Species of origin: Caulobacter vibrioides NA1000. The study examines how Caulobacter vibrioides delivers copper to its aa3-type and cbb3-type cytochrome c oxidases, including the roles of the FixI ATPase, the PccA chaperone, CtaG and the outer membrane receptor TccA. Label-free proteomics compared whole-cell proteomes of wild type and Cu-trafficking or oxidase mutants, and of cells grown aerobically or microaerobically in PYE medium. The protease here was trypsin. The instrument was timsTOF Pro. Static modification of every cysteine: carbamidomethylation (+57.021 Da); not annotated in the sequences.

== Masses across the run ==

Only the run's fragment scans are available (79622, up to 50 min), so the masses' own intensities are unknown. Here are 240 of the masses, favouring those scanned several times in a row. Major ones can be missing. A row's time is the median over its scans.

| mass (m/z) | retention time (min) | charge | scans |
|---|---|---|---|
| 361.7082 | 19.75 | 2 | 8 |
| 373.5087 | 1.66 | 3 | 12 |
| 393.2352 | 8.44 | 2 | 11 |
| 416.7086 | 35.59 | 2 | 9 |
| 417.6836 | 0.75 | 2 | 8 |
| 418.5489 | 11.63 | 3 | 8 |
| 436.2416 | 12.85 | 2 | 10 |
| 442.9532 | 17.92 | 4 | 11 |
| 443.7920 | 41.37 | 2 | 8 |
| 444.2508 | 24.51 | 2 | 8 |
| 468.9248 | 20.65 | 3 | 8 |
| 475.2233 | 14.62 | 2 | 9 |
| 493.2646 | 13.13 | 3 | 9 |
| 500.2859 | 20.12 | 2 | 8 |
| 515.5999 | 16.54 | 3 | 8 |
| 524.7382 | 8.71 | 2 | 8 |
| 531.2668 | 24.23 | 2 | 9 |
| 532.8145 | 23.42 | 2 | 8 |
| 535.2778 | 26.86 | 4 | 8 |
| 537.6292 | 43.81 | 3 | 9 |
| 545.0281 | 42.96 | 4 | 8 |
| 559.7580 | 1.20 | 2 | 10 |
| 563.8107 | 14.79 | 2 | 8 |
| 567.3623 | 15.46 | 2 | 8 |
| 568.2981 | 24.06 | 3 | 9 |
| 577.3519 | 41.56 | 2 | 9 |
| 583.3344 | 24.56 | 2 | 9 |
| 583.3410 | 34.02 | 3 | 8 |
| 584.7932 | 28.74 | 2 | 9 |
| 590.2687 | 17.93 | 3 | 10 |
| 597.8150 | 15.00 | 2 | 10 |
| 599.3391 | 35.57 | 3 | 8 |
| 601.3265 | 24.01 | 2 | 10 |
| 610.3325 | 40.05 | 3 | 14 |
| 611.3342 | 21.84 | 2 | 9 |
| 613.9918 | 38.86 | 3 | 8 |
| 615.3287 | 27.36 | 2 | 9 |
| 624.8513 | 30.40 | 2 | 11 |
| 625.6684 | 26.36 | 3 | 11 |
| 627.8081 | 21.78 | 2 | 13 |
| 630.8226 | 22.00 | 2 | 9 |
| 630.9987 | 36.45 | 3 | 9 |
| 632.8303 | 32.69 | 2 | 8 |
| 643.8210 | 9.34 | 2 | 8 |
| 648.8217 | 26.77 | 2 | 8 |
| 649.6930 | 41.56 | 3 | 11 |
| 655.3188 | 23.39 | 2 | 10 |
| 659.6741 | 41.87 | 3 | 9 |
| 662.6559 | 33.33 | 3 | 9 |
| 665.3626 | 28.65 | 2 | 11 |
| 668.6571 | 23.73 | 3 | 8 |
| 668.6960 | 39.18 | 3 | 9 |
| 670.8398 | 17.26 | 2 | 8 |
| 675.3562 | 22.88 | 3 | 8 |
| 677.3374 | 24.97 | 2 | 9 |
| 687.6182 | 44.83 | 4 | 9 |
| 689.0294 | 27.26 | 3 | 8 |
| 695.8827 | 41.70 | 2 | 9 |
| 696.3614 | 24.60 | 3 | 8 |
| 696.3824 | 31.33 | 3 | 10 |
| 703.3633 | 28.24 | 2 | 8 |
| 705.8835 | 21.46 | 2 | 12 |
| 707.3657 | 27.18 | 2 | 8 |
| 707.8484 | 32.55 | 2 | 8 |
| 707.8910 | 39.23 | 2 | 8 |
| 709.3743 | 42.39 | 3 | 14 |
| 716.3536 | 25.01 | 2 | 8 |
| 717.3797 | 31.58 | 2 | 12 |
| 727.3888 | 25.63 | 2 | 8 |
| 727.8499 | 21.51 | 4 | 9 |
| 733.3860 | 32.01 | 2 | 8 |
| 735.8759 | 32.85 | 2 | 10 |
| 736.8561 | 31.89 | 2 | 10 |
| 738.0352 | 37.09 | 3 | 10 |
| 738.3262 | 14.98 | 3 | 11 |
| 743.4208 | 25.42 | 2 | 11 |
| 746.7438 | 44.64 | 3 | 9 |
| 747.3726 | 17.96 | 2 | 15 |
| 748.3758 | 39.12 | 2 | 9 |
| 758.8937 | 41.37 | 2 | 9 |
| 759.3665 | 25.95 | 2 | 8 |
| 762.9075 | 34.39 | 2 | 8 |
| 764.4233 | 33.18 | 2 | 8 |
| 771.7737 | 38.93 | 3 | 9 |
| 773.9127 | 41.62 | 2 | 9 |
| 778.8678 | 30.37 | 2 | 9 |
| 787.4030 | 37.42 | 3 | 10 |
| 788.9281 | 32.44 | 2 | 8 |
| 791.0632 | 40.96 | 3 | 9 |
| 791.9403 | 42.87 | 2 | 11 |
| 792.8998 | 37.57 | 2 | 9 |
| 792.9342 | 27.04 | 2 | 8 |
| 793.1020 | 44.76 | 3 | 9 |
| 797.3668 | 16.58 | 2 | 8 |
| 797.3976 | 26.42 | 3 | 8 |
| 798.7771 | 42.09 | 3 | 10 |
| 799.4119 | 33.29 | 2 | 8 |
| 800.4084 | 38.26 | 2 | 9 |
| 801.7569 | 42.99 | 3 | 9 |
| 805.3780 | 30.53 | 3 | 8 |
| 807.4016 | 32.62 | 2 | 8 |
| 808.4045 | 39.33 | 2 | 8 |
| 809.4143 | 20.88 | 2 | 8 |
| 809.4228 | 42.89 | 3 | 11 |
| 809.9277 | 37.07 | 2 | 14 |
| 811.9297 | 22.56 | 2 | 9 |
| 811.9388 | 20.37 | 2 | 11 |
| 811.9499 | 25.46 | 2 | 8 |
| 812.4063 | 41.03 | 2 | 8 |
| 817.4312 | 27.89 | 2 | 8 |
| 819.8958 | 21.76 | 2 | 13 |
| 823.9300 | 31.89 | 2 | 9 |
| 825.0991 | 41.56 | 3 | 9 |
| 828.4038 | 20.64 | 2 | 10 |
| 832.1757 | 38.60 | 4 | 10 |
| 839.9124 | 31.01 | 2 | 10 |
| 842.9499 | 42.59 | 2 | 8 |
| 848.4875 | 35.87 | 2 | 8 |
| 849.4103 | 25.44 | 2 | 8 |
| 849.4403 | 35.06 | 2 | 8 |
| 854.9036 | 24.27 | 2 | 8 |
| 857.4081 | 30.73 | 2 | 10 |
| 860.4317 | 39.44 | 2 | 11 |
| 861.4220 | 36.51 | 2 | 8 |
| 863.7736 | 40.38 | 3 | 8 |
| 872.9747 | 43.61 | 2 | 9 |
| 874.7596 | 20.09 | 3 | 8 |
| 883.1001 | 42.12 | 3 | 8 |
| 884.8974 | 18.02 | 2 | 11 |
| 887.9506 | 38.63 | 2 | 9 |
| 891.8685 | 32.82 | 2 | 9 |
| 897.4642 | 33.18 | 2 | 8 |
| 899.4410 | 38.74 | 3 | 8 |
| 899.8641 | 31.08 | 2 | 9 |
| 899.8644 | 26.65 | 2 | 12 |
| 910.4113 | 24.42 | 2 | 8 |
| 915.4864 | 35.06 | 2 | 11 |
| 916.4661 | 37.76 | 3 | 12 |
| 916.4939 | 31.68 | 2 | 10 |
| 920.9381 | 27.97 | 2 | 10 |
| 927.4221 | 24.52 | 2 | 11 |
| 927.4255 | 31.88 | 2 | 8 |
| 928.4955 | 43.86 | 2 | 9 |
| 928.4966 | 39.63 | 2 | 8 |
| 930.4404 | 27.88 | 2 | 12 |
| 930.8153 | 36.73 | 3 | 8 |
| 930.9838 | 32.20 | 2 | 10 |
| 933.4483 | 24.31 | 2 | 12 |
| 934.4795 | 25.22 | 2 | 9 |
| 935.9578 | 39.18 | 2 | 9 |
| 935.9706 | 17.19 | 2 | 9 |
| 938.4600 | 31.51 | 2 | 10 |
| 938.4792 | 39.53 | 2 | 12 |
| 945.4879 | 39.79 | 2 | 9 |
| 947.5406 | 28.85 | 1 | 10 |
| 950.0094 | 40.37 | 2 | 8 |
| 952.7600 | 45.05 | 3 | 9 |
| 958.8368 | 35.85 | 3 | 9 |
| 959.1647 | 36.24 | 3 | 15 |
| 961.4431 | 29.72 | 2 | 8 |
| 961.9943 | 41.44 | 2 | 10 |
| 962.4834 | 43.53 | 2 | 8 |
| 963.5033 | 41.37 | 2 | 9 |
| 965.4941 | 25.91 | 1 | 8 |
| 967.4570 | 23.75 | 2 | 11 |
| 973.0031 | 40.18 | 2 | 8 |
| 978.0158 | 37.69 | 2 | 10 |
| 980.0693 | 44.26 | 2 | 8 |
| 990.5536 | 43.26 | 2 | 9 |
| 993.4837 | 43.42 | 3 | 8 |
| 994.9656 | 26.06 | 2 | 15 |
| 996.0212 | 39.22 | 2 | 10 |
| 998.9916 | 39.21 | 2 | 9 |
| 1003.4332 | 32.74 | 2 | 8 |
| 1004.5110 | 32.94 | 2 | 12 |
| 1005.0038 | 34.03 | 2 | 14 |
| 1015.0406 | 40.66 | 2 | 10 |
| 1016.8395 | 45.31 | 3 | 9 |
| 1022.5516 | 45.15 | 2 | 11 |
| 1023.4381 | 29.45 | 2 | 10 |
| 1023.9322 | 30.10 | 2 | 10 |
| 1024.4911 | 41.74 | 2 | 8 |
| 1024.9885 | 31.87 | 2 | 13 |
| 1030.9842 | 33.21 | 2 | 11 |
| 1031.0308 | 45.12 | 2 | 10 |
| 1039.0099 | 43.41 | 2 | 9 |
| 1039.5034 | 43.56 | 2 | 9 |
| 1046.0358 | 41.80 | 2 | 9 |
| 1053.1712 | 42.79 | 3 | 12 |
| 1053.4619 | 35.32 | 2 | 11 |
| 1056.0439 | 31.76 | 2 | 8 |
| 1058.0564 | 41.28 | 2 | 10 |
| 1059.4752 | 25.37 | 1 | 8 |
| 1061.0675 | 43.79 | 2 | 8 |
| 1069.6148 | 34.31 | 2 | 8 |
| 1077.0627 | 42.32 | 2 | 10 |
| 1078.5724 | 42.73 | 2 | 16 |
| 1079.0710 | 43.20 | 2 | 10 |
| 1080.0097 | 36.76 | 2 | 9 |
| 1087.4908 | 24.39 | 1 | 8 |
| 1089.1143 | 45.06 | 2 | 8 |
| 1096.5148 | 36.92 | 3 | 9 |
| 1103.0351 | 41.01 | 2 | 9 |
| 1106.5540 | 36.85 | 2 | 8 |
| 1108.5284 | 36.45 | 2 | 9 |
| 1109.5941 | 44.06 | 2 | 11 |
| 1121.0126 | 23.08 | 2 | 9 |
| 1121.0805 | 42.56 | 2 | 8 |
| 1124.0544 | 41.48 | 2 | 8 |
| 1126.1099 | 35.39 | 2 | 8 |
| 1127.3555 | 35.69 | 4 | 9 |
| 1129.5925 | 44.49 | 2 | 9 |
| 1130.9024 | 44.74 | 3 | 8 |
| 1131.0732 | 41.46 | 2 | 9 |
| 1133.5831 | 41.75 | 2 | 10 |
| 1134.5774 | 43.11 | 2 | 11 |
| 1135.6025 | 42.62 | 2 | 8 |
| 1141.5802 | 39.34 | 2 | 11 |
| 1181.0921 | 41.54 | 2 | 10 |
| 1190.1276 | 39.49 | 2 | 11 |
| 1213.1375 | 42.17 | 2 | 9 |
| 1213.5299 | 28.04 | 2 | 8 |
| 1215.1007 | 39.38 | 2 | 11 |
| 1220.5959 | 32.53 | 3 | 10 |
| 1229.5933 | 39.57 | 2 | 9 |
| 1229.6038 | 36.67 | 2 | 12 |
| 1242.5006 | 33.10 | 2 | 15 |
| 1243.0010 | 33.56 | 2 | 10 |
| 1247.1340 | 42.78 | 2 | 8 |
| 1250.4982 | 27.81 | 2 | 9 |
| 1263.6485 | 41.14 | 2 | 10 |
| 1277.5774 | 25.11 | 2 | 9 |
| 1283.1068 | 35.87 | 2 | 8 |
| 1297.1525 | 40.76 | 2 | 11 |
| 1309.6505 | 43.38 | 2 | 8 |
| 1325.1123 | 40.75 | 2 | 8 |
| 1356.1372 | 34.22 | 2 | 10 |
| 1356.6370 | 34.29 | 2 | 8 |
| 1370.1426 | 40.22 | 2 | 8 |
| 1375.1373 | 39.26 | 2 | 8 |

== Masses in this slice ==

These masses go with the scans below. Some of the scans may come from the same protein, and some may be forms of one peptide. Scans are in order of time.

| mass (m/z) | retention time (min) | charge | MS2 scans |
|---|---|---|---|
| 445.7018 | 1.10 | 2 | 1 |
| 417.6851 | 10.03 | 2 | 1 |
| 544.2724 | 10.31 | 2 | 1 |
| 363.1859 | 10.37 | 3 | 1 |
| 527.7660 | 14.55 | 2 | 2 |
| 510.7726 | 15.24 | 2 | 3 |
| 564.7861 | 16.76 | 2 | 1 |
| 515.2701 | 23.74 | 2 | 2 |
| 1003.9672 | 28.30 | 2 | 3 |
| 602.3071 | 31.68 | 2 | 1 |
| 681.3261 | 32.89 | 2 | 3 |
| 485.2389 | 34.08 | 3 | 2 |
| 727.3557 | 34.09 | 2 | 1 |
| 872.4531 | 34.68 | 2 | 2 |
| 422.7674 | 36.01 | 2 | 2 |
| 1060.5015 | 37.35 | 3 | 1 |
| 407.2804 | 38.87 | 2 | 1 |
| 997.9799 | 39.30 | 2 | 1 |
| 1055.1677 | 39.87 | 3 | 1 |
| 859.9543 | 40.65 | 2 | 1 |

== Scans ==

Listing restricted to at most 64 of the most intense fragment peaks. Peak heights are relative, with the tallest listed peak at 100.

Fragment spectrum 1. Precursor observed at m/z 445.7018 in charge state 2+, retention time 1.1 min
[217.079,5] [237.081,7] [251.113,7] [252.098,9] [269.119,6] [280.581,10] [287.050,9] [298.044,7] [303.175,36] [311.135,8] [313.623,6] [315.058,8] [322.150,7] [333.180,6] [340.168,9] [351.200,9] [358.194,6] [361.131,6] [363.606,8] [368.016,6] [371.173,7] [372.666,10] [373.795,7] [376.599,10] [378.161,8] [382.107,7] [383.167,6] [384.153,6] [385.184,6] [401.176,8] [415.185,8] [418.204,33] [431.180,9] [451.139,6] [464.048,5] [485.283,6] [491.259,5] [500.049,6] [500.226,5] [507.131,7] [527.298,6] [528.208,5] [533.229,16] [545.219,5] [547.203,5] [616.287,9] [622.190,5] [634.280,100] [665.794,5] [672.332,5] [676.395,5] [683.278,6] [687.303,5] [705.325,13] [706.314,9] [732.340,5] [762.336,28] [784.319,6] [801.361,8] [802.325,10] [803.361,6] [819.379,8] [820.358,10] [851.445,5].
Fragment ions: y2+ 303.175, y3+ 418.204, y4+ 533.229, y5+ 634.280, y6+ 705.325, y7+ 762.336, y3-NH3+ 401.176, y6-H2O+ 687.303, y7-H2O++ 372.666, y8-H2O+ 801.361, y8-NH3+ 802.325, b5-H2O+ 340.168
First choice: AGGATDDQR - 0.99
Protein: Probable peptidoglycan D,D-transpeptidase FtsI (ftsI, B8H0A0)

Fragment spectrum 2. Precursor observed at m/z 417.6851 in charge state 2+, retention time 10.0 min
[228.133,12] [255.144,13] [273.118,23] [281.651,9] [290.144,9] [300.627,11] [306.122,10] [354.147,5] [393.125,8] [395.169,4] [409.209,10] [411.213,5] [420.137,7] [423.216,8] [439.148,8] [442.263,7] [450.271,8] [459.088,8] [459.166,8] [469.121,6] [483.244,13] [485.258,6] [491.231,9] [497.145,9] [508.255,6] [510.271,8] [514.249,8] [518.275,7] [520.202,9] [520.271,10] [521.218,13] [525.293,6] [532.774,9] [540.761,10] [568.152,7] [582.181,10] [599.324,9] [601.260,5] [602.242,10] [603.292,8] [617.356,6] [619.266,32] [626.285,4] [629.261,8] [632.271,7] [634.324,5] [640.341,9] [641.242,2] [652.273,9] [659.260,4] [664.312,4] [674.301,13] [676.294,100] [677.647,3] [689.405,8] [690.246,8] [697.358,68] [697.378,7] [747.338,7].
Fragment ions: y2+ 290.144, y4+ 520.202, y5+ 619.266, y6+ 676.294, y7+ 747.338, y2-NH3+ 273.118, y5-H2O+ 601.260, y5-NH3+ 602.242, y6-NH3+ 659.260, internal AGV 228.133
First choice: SAGVDDDR - 0.99
Protein: Chemotaxis motB protein (CCNA_01644, A0A0H3C8L1)

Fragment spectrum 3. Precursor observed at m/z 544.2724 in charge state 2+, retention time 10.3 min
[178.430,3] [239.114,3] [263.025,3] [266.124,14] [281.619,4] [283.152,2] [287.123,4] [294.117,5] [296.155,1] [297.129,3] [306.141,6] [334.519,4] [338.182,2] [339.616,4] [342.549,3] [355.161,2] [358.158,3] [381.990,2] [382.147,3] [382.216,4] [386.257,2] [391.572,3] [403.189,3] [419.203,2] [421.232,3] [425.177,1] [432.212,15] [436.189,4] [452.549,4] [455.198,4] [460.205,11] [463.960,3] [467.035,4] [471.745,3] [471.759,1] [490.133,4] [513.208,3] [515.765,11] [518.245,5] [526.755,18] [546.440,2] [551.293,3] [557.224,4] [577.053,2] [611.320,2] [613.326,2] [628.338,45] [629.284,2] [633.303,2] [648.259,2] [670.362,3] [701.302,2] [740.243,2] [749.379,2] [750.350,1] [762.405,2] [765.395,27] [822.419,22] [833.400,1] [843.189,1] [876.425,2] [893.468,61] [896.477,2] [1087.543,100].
Fragment ions: y5+ 628.338, y6+ 765.395, y7+ 822.419, y8+ 893.468, y9++ 515.765, b3+ 266.124, b5+ 460.205, y5-NH3+ 611.320, y8-NH3+ 876.425, a5+ 432.212, prec+ 1087.543
First choice: GHAGHPLNER - 0.99
Protein: Ribonuclease H (rnhA, B8H4W7)

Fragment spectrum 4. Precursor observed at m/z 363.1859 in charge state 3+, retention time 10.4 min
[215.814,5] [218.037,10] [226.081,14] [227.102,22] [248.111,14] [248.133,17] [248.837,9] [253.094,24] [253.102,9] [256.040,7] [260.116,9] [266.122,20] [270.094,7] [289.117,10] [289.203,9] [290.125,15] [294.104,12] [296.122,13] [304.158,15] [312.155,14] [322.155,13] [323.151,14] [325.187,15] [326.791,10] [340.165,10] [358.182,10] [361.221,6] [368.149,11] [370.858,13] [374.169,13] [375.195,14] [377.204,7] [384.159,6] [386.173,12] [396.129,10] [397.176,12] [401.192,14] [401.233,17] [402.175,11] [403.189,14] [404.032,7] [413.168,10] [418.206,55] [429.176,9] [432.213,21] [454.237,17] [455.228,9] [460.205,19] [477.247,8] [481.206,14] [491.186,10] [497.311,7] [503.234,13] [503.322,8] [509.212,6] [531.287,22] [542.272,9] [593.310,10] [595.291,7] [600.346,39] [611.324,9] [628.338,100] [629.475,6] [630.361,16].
Same neutral mass as scan 3, in a different charge state and at about the same time. The peaks in common include scan 3's b3+, b5+ and y5+.
Fragment ions: y2+ 304.158, y3+ 418.206, y4+ 531.287, y5+ 628.338, b3+ 266.122, b4+ 323.151, b5+ 460.205, y5-NH3+ 611.324, b3-H2O+ 248.111, internal PLN 325.187
First choice: GHAGHPLNER - 0.99
Protein: Ribonuclease H (rnhA, B8H4W7)

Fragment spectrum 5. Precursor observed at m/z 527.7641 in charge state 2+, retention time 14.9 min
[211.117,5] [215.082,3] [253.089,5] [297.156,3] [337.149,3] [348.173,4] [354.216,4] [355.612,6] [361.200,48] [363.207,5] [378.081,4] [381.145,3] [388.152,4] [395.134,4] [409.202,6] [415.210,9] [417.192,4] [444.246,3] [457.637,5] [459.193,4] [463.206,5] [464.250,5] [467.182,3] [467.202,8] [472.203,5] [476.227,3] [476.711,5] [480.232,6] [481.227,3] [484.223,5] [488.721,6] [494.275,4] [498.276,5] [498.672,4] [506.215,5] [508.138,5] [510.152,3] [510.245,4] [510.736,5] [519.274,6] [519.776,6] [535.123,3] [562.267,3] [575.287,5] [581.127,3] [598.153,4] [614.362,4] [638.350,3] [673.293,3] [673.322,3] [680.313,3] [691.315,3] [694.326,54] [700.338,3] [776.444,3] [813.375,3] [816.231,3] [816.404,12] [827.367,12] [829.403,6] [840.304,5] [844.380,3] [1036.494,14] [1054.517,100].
Fragment ions: y2+ 361.200, y3+ 476.227, y4+ 575.287, y6+ 827.367, b4+ 480.232, b6+ 694.326, y3-NH3+ 459.193, y5-NH3+ 673.293, y5-NH3++ 337.149, b2-NH3+ 211.117, b3-NH3+ 348.173, b4-NH3+ 463.206, b5-NH3+ 562.267, prec+ 1054.517
First choice: ARHDVDWR - 0.99
Protein: Ribonuclease H (rnhA, B8H4W7)

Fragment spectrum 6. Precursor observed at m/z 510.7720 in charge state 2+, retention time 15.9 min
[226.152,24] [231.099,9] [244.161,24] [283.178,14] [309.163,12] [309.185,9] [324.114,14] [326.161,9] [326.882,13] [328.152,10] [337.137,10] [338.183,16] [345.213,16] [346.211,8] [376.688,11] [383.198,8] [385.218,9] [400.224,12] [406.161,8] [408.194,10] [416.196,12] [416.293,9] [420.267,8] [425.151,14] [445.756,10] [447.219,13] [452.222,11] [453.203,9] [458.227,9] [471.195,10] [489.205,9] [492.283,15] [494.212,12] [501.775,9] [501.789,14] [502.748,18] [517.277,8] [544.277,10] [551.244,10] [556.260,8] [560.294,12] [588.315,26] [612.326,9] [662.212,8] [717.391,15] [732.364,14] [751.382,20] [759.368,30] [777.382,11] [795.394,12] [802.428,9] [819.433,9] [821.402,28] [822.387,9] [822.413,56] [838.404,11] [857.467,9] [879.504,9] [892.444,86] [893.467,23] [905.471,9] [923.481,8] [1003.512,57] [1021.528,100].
Fragment ions: y2+ 244.161, y3+ 345.213, y4+ 492.283, y7+ 821.402, y8+ 892.444, b4+ 400.224, b7+ 777.382, y6-H2O+ 732.364, b4-NH3+ 383.198, b7-H2O+ 759.368, prec-H2O++ 501.775, internal EEF 406.161
First choice: KAAEEFTPK - 0.99
Protein: Probable peptidoglycan D,D-transpeptidase FtsI (ftsI, B8H0A0)

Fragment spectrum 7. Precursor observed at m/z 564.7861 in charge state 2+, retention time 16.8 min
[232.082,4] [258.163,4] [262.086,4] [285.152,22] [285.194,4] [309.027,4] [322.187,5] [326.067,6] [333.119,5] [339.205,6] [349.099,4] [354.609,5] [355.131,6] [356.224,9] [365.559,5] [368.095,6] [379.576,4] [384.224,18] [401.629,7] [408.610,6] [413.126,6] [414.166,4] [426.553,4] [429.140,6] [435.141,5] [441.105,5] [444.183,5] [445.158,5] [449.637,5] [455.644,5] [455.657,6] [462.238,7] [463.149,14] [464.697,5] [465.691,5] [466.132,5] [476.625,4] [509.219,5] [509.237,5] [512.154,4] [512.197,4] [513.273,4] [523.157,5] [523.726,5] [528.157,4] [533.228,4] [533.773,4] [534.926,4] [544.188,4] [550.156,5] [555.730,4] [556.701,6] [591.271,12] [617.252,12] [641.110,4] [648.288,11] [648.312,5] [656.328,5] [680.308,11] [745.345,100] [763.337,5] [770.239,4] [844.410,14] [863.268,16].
Fragment ions: y6+ 462.238, y7+ 591.271, y8+ 648.288, y9+ 745.345, y10+ 844.410, b3+ 285.152, b4+ 384.224
First choice: ANVVPGEGGSGGK - 0.90
Protein: Probable peptidoglycan D,D-transpeptidase FtsI (ftsI, B8H0A0)

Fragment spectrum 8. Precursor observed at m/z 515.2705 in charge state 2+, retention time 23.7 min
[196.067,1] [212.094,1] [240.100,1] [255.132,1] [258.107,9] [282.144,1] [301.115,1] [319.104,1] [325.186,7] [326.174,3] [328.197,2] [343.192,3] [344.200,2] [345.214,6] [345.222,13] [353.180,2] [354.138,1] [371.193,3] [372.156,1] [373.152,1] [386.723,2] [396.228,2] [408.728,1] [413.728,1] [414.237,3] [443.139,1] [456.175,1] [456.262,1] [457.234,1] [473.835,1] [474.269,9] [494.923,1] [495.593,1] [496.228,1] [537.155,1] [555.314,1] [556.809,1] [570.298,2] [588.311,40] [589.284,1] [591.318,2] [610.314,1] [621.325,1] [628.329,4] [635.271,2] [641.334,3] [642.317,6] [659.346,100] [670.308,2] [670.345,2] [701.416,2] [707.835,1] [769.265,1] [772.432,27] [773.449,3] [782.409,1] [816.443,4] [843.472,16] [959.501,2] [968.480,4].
Fragment ions: y3+ 345.222, y4+ 474.269, y5+ 588.311, y6+ 659.346, y7+ 772.432, y7++ 386.723, y8+ 843.472, b3+ 258.107, b4+ 371.193, y3-NH3+ 328.197, y4-H2O+ 456.262, y4-NH3+ 457.234, y5-H2O+ 570.298, y6-H2O+ 641.334, y6-NH3+ 642.317, y8-NH3++ 413.728, b3-H2O+ 240.100, b4-H2O+ 353.180, internal NEG 301.115
First choice: ADALANEGLR - 0.99
Protein: Ribonuclease H (rnhA, B8H4W7)

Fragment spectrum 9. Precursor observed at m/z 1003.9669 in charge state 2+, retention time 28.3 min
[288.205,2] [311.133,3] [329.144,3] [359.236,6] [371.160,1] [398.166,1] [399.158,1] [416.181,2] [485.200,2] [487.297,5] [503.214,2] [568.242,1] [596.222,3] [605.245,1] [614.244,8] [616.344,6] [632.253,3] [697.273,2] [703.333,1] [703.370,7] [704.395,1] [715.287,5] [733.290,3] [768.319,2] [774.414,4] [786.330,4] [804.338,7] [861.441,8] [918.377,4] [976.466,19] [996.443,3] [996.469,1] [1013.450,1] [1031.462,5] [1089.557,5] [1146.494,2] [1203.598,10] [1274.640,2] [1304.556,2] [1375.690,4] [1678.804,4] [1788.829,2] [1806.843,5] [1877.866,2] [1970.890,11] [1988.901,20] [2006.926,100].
Fragment ions: y2+ 288.205, y3+ 359.236, y4+ 487.297, y5+ 616.344, y6+ 703.370, y7+ 774.414, y8+ 861.441, y9+ 976.466, y10+ 1089.557, y11+ 1203.598, y12+ 1274.640, y13+ 1375.690, y16+ 1678.804, y17+ 1806.843, y18+ 1877.866, b3+ 329.144, b4+ 416.181, b5+ 503.214, b6+ 632.253, b7+ 733.290, b8+ 804.338, b9+ 918.377, b10+ 1031.462, b11+ 1146.494, b13+ 1304.556, y17-H2O+ 1788.829, b3-H2O+ 311.133, b4-H2O+ 398.166, b4-NH3+ 399.158, b5-H2O+ 485.200, b6-H2O+ 614.244, b7-H2O+ 715.287, b8-H2O+ 786.330, b10-H2O+ 1013.450, prec+ 2006.926
First choice: EAQSSETANLDSASEQALR - 0.99
Protein: Chemotaxis motB protein (CCNA_01644, A0A0H3C8L1)

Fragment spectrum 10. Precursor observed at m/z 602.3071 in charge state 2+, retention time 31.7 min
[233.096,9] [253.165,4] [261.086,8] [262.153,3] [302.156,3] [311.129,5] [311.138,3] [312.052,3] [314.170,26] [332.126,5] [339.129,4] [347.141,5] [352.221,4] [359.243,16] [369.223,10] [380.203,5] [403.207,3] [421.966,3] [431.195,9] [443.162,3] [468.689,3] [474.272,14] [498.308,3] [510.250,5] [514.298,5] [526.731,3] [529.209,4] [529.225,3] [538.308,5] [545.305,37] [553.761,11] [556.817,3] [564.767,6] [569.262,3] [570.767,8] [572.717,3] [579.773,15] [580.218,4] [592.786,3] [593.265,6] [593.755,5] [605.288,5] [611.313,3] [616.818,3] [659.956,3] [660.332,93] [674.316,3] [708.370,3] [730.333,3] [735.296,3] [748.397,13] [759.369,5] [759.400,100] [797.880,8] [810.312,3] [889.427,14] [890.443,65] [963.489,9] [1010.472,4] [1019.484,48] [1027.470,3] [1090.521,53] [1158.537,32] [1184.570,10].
Fragment ions: y3+ 359.243, y4+ 474.272, y5+ 545.305, y6+ 660.332, y7+ 759.400, y7++ 380.203, y8+ 890.443, y9+ 1019.484, y9++ 510.250, y10+ 1090.521, b3+ 314.170, b7+ 730.333, internal AEM 332.126, internal AEMV 431.195
First choice: IAEMVDADIAR - 0.99
Protein: GDP-mannose 4,6-dehydratase (gmd, O85352)

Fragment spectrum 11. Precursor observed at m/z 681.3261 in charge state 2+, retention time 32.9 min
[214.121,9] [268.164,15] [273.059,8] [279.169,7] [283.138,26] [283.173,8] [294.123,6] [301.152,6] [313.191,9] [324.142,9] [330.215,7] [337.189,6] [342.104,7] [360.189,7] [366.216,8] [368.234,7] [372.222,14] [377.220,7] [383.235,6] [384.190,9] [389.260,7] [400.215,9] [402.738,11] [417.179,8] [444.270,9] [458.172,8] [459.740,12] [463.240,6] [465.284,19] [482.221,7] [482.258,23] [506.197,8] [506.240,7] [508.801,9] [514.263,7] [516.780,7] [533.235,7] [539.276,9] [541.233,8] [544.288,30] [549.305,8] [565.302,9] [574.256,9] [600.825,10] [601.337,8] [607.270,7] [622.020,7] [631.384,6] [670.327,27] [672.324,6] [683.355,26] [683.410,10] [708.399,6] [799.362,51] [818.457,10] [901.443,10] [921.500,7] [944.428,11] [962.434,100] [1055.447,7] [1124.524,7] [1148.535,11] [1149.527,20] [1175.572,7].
Fragment ions: y4+ 482.258, y5+ 539.276, y6+ 670.327, y7+ 799.362, y8+ 962.434, y10+ 1148.535, b3+ 214.121, b4+ 301.152, b5+ 400.215, y3-H2O+ 377.220, y8-H2O+ 944.428, b4-H2O+ 283.138, prec-H2O++ 672.324
First choice: AAASVYEMGSTFK - 0.99
Protein: Probable peptidoglycan D,D-transpeptidase FtsI (ftsI, B8H0A0)

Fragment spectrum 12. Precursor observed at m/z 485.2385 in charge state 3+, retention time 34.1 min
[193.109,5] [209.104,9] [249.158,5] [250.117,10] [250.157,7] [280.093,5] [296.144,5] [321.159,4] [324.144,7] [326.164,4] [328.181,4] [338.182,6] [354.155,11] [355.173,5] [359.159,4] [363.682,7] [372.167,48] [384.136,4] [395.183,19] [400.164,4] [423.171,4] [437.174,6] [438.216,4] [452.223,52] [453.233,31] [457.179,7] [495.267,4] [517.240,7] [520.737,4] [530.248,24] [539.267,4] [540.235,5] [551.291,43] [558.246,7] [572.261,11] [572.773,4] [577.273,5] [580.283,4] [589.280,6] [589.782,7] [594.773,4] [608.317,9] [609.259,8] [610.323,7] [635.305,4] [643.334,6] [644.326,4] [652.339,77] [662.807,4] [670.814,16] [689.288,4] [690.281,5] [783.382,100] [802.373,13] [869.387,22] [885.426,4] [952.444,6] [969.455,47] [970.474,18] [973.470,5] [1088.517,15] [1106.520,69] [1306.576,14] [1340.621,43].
Fragment ions: y2+ 338.182, y3+ 452.223, y4+ 551.291, y5+ 652.339, y6+ 783.382, y7+ 969.455, y8+ 1106.520, y9++ 589.280, y10+ 1340.621, y10++ 670.814, b6+ 802.373, y2-NH3+ 321.159, y5-NH3+ 635.305, y7-NH3+ 952.444, y8-H2O+ 1088.517, y9-H2O++ 580.283, a2+ 249.158, internal AH 209.104, internal HW 324.144, internal YAH 372.167, internal AHW 395.183, internal YAHW 558.246, y9++ 13C 589.782
First choice: LYAHWMTVNYR - 0.99
Protein: GDP-mannose 4,6-dehydratase (gmd, O85352)

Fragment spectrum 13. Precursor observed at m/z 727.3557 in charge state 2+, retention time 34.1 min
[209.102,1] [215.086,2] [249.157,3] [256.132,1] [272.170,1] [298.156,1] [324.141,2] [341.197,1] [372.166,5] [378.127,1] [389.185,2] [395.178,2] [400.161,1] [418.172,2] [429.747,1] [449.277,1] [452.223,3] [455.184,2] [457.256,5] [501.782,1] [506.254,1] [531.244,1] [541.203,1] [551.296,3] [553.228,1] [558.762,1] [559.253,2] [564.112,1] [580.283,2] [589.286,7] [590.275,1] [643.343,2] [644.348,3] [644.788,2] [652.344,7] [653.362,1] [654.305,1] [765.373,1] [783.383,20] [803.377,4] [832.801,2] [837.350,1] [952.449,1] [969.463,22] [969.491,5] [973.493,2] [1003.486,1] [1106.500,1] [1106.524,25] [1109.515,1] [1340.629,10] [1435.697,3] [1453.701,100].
Same neutral mass as scan 12, at another charge and at about the same time. The peaks in common include scan 12's y3+, y4+, y5+, y6+, y7+, y8+, y9++ and y10+.
Fragment ions: y3+ 452.223, y4+ 551.296, y5+ 652.344, y6+ 783.383, y7+ 969.463, y8+ 1106.524, y9++ 589.286, y10+ 1340.629, y6-H2O+ 765.373, y9-H2O++ 580.283, a2+ 249.157, prec+ 1453.701, internal YAH 372.166, internal HWM 455.184
First choice: LYAHWMTVNYR - 0.99
Protein: GDP-mannose 4,6-dehydratase (gmd, O85352)

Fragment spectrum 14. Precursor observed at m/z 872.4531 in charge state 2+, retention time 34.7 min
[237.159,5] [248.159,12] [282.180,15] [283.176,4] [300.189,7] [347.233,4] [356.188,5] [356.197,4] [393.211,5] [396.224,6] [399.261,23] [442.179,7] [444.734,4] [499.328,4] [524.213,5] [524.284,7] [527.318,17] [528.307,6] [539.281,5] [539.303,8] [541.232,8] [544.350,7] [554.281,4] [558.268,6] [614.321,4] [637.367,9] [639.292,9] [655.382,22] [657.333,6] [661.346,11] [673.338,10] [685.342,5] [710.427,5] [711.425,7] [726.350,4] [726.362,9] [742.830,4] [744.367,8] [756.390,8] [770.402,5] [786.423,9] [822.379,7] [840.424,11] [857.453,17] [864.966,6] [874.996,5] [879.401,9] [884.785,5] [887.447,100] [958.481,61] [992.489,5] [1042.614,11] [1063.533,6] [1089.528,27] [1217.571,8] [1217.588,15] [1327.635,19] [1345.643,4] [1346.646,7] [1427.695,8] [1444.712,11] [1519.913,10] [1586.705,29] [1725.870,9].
Fragment ions: y2+ 248.159, y3+ 347.233, y6+ 661.346, y8+ 887.447, y9+ 958.481, y10+ 1089.528, y11+ 1217.588, y12+ 1345.643, y12++ 673.338, y13+ 1444.712, b3+ 300.189, b4+ 399.261, b5+ 527.318, b6+ 655.382, b7+ 786.423, b8+ 857.453, y12-H2O+ 1327.635, y13-NH3+ 1427.695, b3-H2O+ 282.180, b6-H2O+ 637.367, b8-NH3+ 840.424, a5+ 499.328
First choice: LSVVQQMAPEAQDVTK - 0.99
Protein: Chemotaxis motB protein (CCNA_01644, A0A0H3C8L1)

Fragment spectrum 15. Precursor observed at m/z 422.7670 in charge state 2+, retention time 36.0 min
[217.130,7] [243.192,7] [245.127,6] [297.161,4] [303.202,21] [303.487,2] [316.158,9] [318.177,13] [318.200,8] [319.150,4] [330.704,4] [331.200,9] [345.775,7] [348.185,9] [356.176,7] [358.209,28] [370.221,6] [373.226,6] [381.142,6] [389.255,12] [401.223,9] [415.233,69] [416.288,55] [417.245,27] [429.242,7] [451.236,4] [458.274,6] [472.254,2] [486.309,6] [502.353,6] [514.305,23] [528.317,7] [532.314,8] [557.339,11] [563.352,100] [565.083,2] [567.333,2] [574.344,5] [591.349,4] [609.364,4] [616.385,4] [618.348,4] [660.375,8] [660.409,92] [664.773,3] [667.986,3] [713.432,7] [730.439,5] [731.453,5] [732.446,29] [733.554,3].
Fragment ions: y3+ 303.202, y4+ 416.288, y5+ 563.352, y6+ 660.409, y6++ 330.704, y7+ 731.453, b4+ 429.242, internal PF 245.127, internal PFLG 415.233, internal PFLGV 514.305
First choice: IAPFLGVK - 0.99
Protein: Probable peptidoglycan D,D-transpeptidase FtsI (ftsI, B8H0A0)

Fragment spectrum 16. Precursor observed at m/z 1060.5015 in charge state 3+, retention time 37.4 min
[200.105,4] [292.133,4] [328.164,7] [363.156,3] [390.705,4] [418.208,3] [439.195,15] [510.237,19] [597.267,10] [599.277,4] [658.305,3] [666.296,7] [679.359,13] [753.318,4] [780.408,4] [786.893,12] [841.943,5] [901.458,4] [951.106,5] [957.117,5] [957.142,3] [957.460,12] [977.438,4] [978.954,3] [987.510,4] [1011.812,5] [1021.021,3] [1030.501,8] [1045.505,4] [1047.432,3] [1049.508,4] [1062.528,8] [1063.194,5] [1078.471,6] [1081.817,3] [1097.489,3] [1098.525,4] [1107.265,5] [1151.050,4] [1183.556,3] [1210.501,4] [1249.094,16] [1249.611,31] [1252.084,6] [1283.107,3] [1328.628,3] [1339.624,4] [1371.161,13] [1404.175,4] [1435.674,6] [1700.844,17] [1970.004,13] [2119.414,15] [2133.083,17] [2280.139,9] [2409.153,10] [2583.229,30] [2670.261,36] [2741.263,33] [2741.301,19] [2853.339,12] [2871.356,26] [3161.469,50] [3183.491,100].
Fragment ions: y5+ 679.359, y6+ 780.408, y6++ 390.705, y13++ 786.893, y14+ 1700.844, y17+ 1970.004, y18+ 2133.083, y19+ 2280.139, y20+ 2409.153, y22+ 2583.229, y23+ 2670.261, y24+ 2741.301, y24++ 1371.161, y25+++ 957.117, b3+ 439.195, b4+ 510.237, b5+ 597.267, y3-NH3+ 418.208, y22-H2O++ 1283.107, b6-H2O+ 666.296, b7-H2O+ 753.318, y25+++ 13C 957.460
First choice: FYQASSSEM[Oxidation]YGLVQHPIQSETTPFYPR - 0.90
Protein: GDP-mannose 4,6-dehydratase (gmd, O85352)

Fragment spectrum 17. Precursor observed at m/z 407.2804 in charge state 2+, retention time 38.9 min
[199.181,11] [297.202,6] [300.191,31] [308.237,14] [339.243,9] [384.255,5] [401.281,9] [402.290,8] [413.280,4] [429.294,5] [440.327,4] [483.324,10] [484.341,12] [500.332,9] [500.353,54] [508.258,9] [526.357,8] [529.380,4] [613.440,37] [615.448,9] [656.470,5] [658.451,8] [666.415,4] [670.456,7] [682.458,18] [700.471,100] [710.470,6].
Fragment ions: y3+ 401.281, y4+ 500.353, y5+ 613.440, y6+ 700.471, b4+ 413.280, b5+ 526.357, y3-NH3+ 384.255, y4-NH3+ 483.324, y6-H2O+ 682.458, internal SIV 300.191
First choice: ISIVLLR - 0.99
Protein: Chemotaxis motB protein (CCNA_01644, A0A0H3C8L1)

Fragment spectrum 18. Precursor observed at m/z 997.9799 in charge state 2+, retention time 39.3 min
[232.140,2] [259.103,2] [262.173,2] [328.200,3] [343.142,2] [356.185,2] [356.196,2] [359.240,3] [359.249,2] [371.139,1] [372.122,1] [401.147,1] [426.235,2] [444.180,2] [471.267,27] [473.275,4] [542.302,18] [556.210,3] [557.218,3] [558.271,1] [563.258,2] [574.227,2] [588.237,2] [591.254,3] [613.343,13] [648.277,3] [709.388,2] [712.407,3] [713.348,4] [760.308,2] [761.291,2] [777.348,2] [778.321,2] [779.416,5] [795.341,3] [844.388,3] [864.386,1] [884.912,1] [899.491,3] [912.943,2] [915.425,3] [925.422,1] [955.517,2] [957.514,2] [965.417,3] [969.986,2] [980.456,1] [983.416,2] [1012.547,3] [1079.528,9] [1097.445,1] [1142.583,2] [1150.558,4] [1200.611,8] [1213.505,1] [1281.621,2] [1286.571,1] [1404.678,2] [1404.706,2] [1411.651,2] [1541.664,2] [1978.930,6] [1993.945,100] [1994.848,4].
Fragment ions: y2+ 232.140, y5+ 471.267, y6+ 542.302, y7+ 613.343, y8+ 712.407, y10+ 955.517, y11+ 1012.547, y13+ 1200.611, y15+ 1404.706, b5+ 444.180, b6+ 591.254, b7+ 648.277, b8+ 795.341, b10+ 983.416, b12+ 1097.445, b6-NH3+ 574.227, b8-NH3+ 778.321, b10-H2O+ 965.417, a6+ 563.258
First choice: GNANSFGFSTGGWVAAPAAGR - 0.99
Protein: Probable peptidoglycan D,D-transpeptidase FtsI (ftsI, B8H0A0)
Looks chimeric with: VGAQVEEMAGGDAAYWAIR, charge 2, m/z 997.48; its peaks: y3+ 359.240, b7+ 713.348, y6+ 779.416, b8+ 844.388, b9+ 915.425, y10+ 1079.528, y11+ 1150.558, b14+ 1286.571

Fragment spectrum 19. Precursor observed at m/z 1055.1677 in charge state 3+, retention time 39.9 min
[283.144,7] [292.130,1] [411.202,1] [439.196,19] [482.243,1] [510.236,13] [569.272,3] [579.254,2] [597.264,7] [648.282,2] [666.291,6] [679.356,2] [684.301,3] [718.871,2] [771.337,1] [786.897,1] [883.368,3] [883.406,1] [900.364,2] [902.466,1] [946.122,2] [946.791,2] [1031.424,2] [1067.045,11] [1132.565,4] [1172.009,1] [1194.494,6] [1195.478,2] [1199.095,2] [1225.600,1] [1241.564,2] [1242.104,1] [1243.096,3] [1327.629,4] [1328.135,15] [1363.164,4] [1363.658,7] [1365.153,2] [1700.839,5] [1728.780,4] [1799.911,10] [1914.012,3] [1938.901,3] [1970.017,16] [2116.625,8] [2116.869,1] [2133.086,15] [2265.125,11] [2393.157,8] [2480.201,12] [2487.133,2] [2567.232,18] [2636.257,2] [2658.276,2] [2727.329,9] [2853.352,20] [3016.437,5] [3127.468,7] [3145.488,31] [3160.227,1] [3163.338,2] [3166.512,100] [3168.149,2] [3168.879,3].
Against scan 16, this peptide measures about 16.00 Da lighter. The peaks in common include scan 16's b3+, b4+, b5+, y5+, y13++, y14+, y17+ and y18+. Moved by the same mass, divided by the ion's charge: that scan's y20+ to 2393.157, y22+ to 2567.232, y24++ to 1363.164.
Fragment ions: y5+ 679.356, y10+ 1225.600, y13++ 786.897, y14+ 1700.839, y15+ 1799.911, y17+ 1970.017, y18+ 2133.086, y18++ 1067.045, y19++ 1132.565, y20+ 2393.157, y21+ 2480.201, y22+ 2567.232, y23++ 1327.629, y24++ 1363.164, y25+ 2853.352, y26+ 3016.437, b3+ 439.196, b4+ 510.236, b5+ 597.264, b6+ 684.301, b7+ 771.337, b8+ 900.364, b9+ 1031.424, b10+ 1194.494, b15+ 1728.780, b17+ 1938.901, b24++ 1365.153, y23-H2O+ 2636.257, b5-H2O+ 579.254, b6-H2O+ 666.291, a2+ 283.144, a3+ 411.202, a4+ 482.243, a5+ 569.272, internal YQ 292.130, y24++ 13C 1363.658
First choice: FYQASSSEMYGLVQHPIQSETTPFYPR - 0.99
Protein: GDP-mannose 4,6-dehydratase (gmd, O85352)

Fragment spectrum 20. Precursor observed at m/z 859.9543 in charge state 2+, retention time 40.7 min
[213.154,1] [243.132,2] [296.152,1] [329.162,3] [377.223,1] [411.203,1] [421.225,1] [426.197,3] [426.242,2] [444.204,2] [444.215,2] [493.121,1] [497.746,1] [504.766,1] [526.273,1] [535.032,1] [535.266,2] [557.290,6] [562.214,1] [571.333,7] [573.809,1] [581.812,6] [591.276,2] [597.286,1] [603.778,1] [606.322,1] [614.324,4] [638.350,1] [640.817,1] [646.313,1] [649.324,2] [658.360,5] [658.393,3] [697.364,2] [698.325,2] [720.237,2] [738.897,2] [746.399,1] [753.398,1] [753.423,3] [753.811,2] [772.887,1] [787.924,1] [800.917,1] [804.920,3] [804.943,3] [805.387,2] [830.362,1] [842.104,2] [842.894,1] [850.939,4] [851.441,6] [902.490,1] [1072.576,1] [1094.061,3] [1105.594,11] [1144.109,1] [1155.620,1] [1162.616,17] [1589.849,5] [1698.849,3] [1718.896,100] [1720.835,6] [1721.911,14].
Fragment ions: y4+ 571.333, y5+ 658.360, y9++ 504.766, y10+ 1105.594, y11+ 1162.616, y11++ 581.812, y12++ 638.350, y14++ 738.897, y15+ 1589.849, b2+ 243.132, b4+ 444.204, b5+ 557.290, b6+ 614.324, b15++ 772.887, b4-H2O+ 426.197, b6-NH3+ 597.286, prec-H2O++ 850.939, prec-NH3++ 851.441, prec+ 1718.896
First choice: [Acetyl]-SLSNLGPGGVHSPLWR - 0.99
Protein: Probable peptidoglycan D,D-transpeptidase FtsI (ftsI, B8H0A0)

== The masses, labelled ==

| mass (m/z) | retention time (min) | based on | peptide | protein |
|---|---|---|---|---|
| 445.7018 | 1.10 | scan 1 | AGGATDDQR | ftsI |
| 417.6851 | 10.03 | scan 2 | SAGVDDDR | Chemotaxis motB protein (A0A0H3C8L1) |
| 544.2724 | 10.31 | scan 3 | GHAGHPLNER | rnhA |
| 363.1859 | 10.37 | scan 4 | GHAGHPLNER | rnhA |
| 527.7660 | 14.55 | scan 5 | ARHDVDWR | rnhA |
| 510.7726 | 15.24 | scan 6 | KAAEEFTPK | ftsI |
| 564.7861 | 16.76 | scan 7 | ANVVPGEGGSGGK | ftsI |
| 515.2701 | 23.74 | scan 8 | ADALANEGLR | rnhA |
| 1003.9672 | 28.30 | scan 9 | EAQSSETANLDSASEQALR | Chemotaxis motB protein (A0A0H3C8L1) |
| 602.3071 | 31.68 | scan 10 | IAEMVDADIAR | gmd |
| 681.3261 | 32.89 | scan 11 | AAASVYEMGSTFK | ftsI |
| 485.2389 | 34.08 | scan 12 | LYAHWMTVNYR | gmd |
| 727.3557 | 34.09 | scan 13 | LYAHWMTVNYR | gmd |
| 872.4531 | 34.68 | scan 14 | LSVVQQMAPEAQDVTK | Chemotaxis motB protein (A0A0H3C8L1) |
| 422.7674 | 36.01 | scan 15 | IAPFLGVK | ftsI |
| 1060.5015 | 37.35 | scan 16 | FYQASSSEM[Oxidation]YGLVQHPIQSETTPFYPR | gmd |
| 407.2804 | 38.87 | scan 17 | ISIVLLR | Chemotaxis motB protein (A0A0H3C8L1) |
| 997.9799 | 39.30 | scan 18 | GNANSFGFSTGGWVAAPAAGR | ftsI |
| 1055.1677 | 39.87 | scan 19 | FYQASSSEMYGLVQHPIQSETTPFYPR | gmd |
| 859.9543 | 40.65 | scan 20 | [Acetyl]-SLSNLGPGGVHSPLWR | ftsI |

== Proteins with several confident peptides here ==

- Scans 1, 6, 7, 11, 15, 18 and 20: 7 peptides of Probable peptidoglycan D,D-transpeptidase FtsI (ftsI, B8H0A0). These scans cover residues 2-17, 239-247, 275-283, 287-299, 464-476, 536-556 and 561-568 of its 589 residues.
- Scans 2, 9, 14 and 17: 4 peptides of Chemotaxis motB protein (CCNA_01644, A0A0H3C8L1). These scans cover residues 95-129, 250-257 and 283-289 of its 298 residues.
- Scans 3, 4, 5 and 8: 3 peptides of Ribonuclease H (rnhA, B8H4W7). These scans cover residues 112-119 and 123-142 of its 149 residues.
- Scans 10, 12, 13, 16 and 19: 3 peptides of GDP-mannose 4,6-dehydratase (gmd, O85352). These scans cover residues 123-149, 157-167 and 311-321 of its 325 residues.